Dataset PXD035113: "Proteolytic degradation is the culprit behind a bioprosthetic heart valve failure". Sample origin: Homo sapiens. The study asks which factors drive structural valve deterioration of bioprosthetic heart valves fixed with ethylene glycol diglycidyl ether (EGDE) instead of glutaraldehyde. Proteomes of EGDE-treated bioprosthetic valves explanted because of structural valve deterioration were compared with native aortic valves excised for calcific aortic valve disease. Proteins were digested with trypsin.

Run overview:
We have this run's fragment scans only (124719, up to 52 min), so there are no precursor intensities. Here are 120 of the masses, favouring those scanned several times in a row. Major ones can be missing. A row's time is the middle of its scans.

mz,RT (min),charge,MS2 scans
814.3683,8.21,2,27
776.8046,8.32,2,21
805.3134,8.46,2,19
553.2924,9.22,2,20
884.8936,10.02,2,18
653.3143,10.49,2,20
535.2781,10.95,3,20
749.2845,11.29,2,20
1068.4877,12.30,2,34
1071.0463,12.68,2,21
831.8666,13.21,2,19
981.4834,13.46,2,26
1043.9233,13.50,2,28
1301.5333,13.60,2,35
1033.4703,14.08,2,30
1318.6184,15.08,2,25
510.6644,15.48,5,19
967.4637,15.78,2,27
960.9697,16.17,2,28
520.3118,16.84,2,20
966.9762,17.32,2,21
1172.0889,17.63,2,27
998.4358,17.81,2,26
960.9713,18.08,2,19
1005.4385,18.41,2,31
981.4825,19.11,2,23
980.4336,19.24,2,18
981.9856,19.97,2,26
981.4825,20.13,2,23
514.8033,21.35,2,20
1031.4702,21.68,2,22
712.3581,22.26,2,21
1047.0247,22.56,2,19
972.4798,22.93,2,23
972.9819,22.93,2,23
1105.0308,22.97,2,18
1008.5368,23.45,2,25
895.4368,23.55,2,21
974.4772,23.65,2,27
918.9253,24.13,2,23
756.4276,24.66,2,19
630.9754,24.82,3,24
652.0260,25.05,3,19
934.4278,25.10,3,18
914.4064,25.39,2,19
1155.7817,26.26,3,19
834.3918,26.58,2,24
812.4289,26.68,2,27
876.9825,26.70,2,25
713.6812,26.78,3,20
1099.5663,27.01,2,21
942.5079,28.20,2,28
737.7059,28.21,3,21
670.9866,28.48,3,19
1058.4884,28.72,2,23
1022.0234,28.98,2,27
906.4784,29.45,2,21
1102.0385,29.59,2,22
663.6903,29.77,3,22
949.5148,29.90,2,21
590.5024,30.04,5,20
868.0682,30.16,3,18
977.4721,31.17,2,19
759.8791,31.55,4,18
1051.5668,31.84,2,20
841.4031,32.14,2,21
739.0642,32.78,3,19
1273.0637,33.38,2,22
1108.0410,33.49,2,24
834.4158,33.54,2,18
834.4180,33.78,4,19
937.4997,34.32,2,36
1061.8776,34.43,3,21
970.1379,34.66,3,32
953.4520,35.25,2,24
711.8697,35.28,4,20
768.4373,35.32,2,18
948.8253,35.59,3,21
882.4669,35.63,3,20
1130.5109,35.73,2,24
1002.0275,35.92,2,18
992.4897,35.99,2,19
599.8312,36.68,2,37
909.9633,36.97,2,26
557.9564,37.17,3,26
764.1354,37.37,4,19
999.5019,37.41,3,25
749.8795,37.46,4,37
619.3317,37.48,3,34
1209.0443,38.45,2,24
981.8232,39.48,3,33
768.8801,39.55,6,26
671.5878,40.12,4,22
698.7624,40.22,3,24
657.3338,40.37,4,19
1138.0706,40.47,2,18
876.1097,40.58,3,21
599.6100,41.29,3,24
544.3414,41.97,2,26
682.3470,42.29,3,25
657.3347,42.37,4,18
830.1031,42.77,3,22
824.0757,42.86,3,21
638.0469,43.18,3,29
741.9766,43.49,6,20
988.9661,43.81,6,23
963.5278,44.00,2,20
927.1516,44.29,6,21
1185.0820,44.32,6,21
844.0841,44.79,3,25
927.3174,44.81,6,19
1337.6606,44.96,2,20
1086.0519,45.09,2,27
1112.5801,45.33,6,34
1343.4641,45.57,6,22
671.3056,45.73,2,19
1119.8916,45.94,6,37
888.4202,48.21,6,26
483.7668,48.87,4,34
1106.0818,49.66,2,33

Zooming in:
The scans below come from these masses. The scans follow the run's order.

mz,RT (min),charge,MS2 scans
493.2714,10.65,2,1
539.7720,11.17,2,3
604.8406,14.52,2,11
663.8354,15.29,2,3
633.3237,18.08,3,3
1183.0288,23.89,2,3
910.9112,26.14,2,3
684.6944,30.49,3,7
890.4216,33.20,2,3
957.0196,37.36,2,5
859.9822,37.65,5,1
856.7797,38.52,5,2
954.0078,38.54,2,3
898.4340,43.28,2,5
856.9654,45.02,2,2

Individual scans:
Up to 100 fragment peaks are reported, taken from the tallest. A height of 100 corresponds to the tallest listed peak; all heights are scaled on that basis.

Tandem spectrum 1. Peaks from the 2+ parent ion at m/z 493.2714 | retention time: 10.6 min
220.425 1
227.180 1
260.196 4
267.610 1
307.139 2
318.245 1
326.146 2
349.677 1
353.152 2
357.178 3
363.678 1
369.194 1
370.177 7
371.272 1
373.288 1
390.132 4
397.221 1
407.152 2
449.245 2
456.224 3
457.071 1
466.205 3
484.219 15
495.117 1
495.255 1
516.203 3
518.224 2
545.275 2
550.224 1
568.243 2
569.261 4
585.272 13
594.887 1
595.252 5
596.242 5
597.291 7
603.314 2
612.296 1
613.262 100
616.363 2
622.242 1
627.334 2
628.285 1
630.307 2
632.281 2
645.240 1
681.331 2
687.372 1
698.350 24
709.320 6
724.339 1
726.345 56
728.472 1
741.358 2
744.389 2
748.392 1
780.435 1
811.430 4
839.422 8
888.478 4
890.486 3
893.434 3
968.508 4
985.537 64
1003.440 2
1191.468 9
What each peak is:
y2 260.196
b5²⁺ 307.139
b6²⁺ 363.678
b3 369.194
y3 373.288
a4 456.224
b4-H2O 466.205
b4 484.219
b5-H2O 595.252
b5-NH3 596.242
b5 613.262
a6 698.350
b6-NH3 709.320
b6 726.345
b7 839.422
p 985.537
Peptide: T[Dehydrated]ERDELLK (0.45); or TE[Dehydrated]RDELLK (0.25); or TERD[Dehydrated]ELLK (0.15)

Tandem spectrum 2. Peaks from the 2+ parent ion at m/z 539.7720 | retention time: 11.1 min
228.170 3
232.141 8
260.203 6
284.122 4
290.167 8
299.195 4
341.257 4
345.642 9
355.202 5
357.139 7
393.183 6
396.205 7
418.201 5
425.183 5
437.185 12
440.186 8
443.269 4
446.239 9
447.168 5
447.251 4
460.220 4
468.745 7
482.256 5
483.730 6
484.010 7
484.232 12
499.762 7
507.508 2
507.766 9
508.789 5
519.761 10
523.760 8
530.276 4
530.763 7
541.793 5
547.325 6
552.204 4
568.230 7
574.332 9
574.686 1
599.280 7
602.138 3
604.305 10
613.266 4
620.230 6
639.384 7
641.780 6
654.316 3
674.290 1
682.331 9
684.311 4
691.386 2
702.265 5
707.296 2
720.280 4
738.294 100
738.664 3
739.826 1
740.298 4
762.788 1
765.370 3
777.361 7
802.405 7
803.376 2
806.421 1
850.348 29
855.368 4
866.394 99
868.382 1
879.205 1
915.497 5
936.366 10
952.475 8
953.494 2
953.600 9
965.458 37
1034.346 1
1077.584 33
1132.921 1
What each peak is:
b3 341.257
y6-NH3²⁺ 425.183
y3 437.185
y5-CH4SO 674.290
y5-H2O 720.280
y5 738.294
y6 866.394
y7 965.458
Peptide: IVKWDRDM[Oxidation] (0.99)

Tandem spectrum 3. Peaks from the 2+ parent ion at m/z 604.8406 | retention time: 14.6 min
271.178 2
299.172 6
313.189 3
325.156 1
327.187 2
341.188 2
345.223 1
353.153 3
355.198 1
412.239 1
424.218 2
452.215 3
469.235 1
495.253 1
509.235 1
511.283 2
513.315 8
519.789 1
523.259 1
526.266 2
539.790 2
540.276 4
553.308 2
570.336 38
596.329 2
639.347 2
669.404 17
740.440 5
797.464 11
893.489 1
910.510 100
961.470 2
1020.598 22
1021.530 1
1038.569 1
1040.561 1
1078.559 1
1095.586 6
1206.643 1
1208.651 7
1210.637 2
What each peak is:
b4 355.198
b6 469.235
b7 526.266
y6-NH3 553.308
p-NH3²⁺ 596.329
b8 639.347
y8 740.440
y9 797.464
Peptide: GPTVGGGLPGIGVQ (0.80); or something unlisted (0.20)

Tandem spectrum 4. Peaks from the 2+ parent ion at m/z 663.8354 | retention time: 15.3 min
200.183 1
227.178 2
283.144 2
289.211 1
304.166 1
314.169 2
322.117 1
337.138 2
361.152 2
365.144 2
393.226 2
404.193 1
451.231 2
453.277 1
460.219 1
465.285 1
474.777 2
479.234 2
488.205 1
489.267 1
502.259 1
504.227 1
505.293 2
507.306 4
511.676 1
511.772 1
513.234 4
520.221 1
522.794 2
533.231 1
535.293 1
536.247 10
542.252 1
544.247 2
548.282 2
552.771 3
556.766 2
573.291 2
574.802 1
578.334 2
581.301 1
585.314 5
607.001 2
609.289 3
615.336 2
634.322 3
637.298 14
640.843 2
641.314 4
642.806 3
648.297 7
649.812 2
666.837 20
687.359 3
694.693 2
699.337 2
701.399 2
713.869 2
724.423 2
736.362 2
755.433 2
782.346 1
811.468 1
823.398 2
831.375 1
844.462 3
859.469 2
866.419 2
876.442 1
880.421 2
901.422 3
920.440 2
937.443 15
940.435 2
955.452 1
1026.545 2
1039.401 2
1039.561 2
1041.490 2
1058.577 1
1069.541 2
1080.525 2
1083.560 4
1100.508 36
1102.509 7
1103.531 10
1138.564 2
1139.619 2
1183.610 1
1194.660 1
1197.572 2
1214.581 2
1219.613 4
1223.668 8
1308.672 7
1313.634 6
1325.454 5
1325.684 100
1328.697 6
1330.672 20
What each peak is:
b2 227.178
y10-H2O²⁺ 460.219
y4 479.234
y5 536.247
y6 637.298
y7 736.362
y8 823.398
y9 880.421
y10 937.443
y11 1100.508
Peptide: IIYGGSVTGATC[Carbamidomethyl]K (0.90)

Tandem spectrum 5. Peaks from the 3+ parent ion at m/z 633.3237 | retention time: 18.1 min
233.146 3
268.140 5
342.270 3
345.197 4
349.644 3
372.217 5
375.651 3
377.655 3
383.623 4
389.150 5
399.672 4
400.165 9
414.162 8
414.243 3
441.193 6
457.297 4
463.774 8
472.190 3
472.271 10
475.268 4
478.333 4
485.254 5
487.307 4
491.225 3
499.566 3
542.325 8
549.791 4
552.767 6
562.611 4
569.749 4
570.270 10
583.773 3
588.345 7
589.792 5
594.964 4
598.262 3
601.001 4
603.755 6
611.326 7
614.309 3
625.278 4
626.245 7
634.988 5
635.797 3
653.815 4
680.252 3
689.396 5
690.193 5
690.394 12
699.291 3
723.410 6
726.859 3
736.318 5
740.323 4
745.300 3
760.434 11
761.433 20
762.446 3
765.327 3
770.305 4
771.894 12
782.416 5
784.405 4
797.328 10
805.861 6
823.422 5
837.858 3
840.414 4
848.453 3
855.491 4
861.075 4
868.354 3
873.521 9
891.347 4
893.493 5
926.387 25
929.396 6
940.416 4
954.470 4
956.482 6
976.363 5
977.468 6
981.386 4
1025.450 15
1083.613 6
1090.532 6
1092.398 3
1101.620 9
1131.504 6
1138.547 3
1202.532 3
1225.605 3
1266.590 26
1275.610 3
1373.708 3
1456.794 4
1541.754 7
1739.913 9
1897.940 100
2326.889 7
What each peak is:
a3 268.140
y6²⁺ 345.197
b6²⁺ 349.644
y4 475.268
y5 588.345
b6-H2O 680.252
y6 689.396
y7 760.434
b7 797.328
y8-H2O 855.491
y8 873.521
b8 926.387
b9 1025.450
y10-H2O 1083.613
y10 1101.620
b10 1138.547
y15 1739.913
Peptide: GTHC[Carbamidomethyl]NQVEVIATLKDGR (0.99)

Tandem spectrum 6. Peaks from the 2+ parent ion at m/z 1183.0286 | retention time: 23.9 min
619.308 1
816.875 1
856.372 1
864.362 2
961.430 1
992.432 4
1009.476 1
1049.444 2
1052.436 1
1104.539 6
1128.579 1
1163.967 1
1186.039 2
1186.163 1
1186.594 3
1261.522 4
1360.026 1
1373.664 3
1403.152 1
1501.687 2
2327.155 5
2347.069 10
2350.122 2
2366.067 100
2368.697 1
What each peak is:
y5 619.308
b9 864.362
b11 992.432
b12 1049.444
y9 1104.539
b14 1261.522
y12 1373.664
y14 1501.687
Peptide: AFAGTGTEEGAGPDPQM[Oxidation]LSEEVR (0.60); or something unlisted (0.40)

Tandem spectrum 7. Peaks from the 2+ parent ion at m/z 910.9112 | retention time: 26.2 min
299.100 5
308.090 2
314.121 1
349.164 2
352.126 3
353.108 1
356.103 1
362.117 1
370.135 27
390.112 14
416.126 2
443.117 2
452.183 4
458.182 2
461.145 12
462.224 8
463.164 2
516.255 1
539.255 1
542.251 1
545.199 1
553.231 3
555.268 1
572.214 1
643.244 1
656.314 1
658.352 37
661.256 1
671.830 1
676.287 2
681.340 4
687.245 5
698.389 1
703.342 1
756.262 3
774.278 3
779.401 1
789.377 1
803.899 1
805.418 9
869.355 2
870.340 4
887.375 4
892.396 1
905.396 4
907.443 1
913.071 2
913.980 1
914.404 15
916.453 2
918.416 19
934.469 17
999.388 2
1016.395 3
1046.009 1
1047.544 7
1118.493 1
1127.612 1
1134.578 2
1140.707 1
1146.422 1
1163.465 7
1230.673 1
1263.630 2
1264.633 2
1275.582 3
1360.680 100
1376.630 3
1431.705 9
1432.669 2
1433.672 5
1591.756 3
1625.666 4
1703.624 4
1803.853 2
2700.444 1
What each peak is:
a3 362.117
b3 390.112
b4 461.145
y4 462.224
y6 658.352
y12-H2O²⁺ 671.830
b6 687.245
b7-H2O 756.262
b7 774.278
y7 805.418
b8-H2O 869.355
b8-NH3 870.340
y8-H2O 916.453
y8 934.469
b9-NH3 999.388
b9 1016.395
y9 1047.544
y10 1134.578
b10-NH3 1146.422
b10 1163.465
y11 1263.630
y11 iso1 1264.633
y12 1360.680
y13 1431.705
y14 1591.756
Peptide: DNC[Carbamidomethyl]APESIEFPVSEAR (0.99)

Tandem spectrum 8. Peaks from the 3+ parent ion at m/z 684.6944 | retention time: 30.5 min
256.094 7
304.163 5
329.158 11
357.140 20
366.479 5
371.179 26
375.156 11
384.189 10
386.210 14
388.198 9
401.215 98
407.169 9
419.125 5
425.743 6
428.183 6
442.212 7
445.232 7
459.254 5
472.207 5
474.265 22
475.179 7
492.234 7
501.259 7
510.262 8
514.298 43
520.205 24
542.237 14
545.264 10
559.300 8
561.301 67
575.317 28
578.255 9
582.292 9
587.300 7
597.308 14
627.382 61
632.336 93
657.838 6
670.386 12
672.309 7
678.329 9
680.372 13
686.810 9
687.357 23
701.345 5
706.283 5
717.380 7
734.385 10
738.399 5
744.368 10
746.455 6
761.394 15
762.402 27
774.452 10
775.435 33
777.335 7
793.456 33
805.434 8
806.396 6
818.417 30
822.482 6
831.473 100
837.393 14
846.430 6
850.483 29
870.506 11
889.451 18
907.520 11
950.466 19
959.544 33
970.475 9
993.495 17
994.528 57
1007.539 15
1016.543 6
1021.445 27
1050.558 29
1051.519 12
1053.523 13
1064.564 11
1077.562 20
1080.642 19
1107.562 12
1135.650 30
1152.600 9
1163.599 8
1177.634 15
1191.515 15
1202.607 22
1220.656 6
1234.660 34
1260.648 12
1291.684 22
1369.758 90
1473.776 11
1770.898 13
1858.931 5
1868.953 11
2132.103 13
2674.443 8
What each peak is: none
Peptide: unknown

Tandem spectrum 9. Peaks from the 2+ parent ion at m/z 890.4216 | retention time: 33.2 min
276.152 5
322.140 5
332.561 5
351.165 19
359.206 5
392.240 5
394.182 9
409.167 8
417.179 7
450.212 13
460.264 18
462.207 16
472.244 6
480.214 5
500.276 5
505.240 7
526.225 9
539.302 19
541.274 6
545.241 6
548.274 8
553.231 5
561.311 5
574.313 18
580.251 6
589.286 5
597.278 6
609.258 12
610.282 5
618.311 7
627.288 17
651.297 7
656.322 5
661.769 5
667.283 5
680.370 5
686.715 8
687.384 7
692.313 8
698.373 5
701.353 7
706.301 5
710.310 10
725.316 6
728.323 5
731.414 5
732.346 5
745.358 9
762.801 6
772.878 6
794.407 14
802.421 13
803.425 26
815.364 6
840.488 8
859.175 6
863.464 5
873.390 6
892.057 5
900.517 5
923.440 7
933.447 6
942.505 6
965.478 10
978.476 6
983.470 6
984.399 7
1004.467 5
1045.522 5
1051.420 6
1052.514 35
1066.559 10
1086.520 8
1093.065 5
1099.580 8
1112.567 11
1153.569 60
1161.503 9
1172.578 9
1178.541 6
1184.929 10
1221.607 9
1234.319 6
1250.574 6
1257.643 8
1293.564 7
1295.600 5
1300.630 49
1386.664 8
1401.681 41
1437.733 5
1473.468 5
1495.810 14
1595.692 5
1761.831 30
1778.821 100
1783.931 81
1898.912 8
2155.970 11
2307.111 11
What each peak is:
GYT internal 322.140
y3 460.264
b5-H2O 462.207
b5 480.214
y4 574.313
b6-H2O 609.258
b6 627.288
y5 687.384
y11²⁺ 701.353
b7-H2O 710.310
b7 728.323
y6 802.421
b8 815.364
y7 965.478
y8 1052.514
y9 1153.569
y10 1300.630
y11 1401.681
Peptide: ASGYTFTSYDINWVR (0.99)

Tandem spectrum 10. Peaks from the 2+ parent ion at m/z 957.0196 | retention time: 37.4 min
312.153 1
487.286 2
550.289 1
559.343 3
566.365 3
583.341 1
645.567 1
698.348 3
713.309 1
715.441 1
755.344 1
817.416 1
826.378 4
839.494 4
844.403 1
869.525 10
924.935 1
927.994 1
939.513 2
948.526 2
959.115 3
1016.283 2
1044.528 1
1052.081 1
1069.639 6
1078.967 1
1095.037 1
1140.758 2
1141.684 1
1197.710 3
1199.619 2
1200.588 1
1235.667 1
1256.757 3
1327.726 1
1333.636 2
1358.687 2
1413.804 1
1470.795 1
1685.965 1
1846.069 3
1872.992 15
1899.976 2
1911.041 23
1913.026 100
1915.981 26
What each peak is:
b3-H2O 312.153
b7-H2O 698.348
y7 715.441
b8-H2O 755.344
b9-H2O 826.378
b9 844.403
y9 869.525
y10-NH3 939.513
p-NH3²⁺ 948.526
b11 1044.528
y11 1069.639
y13 1197.710
y16 1470.795
Peptide: LDTLGSEGALSPGGVASLLR (0.90)

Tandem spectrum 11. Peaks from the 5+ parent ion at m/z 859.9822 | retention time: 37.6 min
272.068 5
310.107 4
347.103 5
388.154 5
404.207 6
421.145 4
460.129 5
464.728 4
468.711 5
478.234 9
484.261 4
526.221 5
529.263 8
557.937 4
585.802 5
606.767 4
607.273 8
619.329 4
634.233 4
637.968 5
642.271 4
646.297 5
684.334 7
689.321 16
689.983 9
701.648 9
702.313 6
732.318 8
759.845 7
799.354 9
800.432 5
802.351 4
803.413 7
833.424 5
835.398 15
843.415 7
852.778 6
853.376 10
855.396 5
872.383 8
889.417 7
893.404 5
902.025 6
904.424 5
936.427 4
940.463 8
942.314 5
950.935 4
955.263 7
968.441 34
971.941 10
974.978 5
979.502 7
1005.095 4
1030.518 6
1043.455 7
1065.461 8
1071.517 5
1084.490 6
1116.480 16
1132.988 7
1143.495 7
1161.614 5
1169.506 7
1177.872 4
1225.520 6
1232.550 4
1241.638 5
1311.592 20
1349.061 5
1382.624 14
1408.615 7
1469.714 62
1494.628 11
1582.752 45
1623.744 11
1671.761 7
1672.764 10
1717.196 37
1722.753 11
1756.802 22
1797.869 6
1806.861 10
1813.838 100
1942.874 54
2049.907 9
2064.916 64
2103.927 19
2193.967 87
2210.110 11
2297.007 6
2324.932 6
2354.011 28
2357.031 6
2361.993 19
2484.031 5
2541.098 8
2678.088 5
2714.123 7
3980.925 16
What each peak is:
C[Carbamidomethyl]EG internal 347.103
y7²⁺ 468.711
y9²⁺ 606.767
b9-NH3²⁺ 607.273
b5-NH3 646.297
y18³⁺ 701.648
y6 799.354
y14²⁺ 835.398
b14²⁺ 904.424
y7 936.427
b15²⁺ 968.441
y17²⁺ 971.941
y18-NH3²⁺ 1043.455
y8 1065.461
y19²⁺ 1116.480
y10 1311.592
b22-NH3²⁺ 1349.061
y11 1382.624
y13 1582.752
b12 1623.744
y15 1756.802
y16 1813.838
y17 1942.874
b16 2064.916
b17 2193.967
y20-CH4SO 2297.007
b18 2354.011
b22 2714.123
Peptide: GKQYWEYQFQHQPSQEEC[Carbamidomethyl]EGSSLSAVFEHFAM[Oxidation]MQR (0.55); or GKQYWEYQFQHQPSQEEC[Carbamidomethyl]EGSSLSAVFEHFAMM[Oxidation]QR (0.35)

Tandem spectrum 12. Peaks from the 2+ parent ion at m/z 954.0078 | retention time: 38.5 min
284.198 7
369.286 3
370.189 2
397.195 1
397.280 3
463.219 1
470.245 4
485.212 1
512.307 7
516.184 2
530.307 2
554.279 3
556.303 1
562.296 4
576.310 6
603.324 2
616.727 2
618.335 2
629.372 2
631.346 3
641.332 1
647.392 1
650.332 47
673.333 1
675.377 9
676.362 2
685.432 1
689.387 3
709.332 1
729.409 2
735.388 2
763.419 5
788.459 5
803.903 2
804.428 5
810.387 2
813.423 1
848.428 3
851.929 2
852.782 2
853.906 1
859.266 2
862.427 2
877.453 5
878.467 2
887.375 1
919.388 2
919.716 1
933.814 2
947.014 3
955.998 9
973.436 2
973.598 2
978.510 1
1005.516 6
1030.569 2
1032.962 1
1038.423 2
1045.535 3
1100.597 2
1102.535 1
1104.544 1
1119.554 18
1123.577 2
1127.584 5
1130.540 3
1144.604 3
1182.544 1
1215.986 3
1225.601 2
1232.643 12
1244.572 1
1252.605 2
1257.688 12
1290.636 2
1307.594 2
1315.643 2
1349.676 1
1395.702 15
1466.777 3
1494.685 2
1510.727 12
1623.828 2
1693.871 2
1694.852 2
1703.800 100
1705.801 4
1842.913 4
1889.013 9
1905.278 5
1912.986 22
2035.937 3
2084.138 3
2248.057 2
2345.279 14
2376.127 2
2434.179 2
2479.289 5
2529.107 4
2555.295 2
What each peak is:
b3 284.198
a4 369.286
b4 397.280
AIDY internal 463.219
b5 512.307
y5 650.332
b6 675.377
y6 763.419
b7 788.459
y13-NH3²⁺ 803.903
y7 877.453
y8 1005.516
b9 1030.569
y9-NH3 1102.535
y9 1119.554
b10-NH3 1127.584
b10 1144.604
y10 1232.643
b11 1257.688
y11 1395.702
y12 1510.727
y13 1623.828
y14 1694.852
Peptide: LVAIDYINQNLPWGYK (0.99)

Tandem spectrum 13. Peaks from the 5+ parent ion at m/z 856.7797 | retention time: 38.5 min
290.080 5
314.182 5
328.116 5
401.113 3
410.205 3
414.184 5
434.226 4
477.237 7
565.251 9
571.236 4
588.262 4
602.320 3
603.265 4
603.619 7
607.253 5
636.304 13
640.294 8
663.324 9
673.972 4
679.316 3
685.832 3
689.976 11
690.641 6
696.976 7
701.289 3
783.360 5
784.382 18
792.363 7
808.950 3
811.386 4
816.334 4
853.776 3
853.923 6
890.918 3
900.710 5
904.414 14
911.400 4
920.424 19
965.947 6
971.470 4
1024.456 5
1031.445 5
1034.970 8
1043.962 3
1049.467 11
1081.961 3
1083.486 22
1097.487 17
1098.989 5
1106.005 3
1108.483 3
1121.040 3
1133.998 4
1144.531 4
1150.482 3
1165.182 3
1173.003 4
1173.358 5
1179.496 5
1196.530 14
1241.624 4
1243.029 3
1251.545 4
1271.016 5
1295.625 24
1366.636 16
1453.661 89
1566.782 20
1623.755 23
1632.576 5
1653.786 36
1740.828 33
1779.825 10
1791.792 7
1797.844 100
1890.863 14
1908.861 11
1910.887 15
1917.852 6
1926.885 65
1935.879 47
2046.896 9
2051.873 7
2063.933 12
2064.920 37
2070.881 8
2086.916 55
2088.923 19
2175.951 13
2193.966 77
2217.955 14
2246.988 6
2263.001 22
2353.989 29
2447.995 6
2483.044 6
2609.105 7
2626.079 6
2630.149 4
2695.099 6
What each peak is:
EC[Carbamidomethyl] internal 290.080
b3 314.182
y3 434.226
y4 565.251
PSQEE internal 571.236
QYWE internal 607.253
y5 636.304
b5 663.324
y6 783.360
b6 792.363
y16-NH3²⁺ 890.918
b14²⁺ 904.414
y7 920.424
b16-NH3²⁺ 1024.456
y8-H2O 1031.445
y18-H2O²⁺ 1034.970
y18²⁺ 1043.962
y8 1049.467
b8 1083.486
b17²⁺ 1097.487
y19²⁺ 1108.483
y20²⁺ 1173.003
y9-NH3 1179.496
y9 1196.530
y11 1366.636
y12 1453.661
b12 1623.755
y14 1653.786
y15 1740.828
y16-H2O 1779.825
y16 1797.844
y17-H2O 1908.861
b15-H2O 1917.852
y17 1926.885
b15 1935.879
b16-H2O 2046.896
b16 2064.920
y18 2086.916
b17-H2O 2175.951
b17 2193.966
b18 2353.989
b19 2483.044
b21-H2O 2609.105
Peptide: GKQYWEYQFQHQPSQEEC[Carbamidomethyl]EGSSLSAVFEHFAMMQR (0.99)

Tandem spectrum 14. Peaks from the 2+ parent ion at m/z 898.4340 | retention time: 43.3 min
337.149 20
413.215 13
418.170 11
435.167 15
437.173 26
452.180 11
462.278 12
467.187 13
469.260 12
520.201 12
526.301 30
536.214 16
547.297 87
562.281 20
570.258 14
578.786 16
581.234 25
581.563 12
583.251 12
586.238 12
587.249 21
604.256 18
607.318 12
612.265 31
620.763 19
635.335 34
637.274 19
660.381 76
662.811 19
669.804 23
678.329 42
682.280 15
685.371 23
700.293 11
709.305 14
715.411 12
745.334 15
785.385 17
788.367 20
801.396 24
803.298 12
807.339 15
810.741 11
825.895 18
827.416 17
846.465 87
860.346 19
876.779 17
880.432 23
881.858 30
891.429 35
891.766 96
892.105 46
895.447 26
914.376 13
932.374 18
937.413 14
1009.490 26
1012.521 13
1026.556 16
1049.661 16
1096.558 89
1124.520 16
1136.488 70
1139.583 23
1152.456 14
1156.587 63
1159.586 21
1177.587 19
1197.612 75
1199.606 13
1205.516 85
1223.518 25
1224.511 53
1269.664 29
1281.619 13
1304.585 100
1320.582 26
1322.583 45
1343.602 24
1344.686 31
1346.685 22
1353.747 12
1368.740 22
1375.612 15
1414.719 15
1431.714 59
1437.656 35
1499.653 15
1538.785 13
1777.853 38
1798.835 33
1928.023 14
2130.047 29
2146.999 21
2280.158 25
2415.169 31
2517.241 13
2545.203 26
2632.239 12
What each peak is:
b5 452.180
y4 547.297
b6-H2O 581.234
y5 660.381
b7-H2O 682.280
b7 700.293
y6 846.465
b9-H2O 932.374
y8 1096.558
b10 1136.488
y9 1197.612
y10 1344.686
y11 1431.714
Peptide: GSGYSFTSYWISWVR (0.90)
Likely interfering peptide: RM[Oxidation]PC[Carbamidomethyl]AEDYLSVVLNQLC[Carbamidomethyl]VLHEK/3 at m/z 897.44, with y3 413.215, y4 526.301, b12 1437.656, b20 2415.169

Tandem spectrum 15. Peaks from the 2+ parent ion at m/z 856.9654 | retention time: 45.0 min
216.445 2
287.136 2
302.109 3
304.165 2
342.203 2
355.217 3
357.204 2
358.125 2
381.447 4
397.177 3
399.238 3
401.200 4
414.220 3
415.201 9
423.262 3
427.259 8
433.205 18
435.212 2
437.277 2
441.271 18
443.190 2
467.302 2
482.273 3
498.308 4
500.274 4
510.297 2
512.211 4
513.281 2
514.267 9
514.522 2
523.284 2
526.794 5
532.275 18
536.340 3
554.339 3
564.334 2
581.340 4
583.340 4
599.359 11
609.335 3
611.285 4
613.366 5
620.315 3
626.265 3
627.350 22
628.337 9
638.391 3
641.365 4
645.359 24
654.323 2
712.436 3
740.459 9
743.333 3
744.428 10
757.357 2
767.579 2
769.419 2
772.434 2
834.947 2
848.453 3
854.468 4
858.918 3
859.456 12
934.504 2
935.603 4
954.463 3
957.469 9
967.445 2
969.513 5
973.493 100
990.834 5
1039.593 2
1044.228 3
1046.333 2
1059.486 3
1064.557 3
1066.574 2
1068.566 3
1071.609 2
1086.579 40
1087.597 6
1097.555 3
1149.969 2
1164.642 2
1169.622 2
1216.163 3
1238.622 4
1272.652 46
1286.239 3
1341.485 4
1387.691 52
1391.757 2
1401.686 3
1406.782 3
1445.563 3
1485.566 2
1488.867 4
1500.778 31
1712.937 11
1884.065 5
What each peak is:
y2-NH3 287.136
y2 304.165
LLD internal 342.203
y3-H2O 415.201
b4-H2O 423.262
DVLV internal 427.259
y3 433.205
b4 441.271
y4-H2O 514.267
y4 532.275
a5 599.359
b5-H2O 609.335
b5 627.350
y5-NH3 628.337
y5 645.359
y6 744.428
p-NH3²⁺ 848.453
b7 854.468
y7 859.456
b8 969.513
y8 973.493
b9 1068.566
y9 1086.579
b10-NH3 1164.642
y10 1272.652
y11 1387.691
b12-H2O 1391.757
y12 1500.778
p 1712.937
Peptide: VLLDWINDVLVEER (0.99)

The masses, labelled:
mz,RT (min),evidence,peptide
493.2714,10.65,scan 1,T[Dehydrated]ERDELLK (site uncertain)
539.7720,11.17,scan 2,IVKWDRDM[Oxidation]
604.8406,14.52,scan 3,GPTVGGGLPGIGVQ (uncertain)
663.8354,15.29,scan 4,IIYGGSVTGATC[Carbamidomethyl]K
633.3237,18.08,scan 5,GTHC[Carbamidomethyl]NQVEVIATLKDGR
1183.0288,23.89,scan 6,AFAGTGTEEGAGPDPQM[Oxidation]LSEEVR (uncertain)
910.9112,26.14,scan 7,DNC[Carbamidomethyl]APESIEFPVSEAR
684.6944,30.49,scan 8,unknown
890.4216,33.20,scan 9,ASGYTFTSYDINWVR
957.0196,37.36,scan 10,LDTLGSEGALSPGGVASLLR
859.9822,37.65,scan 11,GKQYWEYQFQHQPSQEEC[Carbamidomethyl]EGSSLSAVFEHFAM[Oxidation]MQR (site uncertain)
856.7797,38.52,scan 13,GKQYWEYQFQHQPSQEEC[Carbamidomethyl]EGSSLSAVFEHFAMMQR
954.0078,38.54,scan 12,LVAIDYINQNLPWGYK
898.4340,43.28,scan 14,GSGYSFTSYWISWVR
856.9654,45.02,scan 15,VLLDWINDVLVEER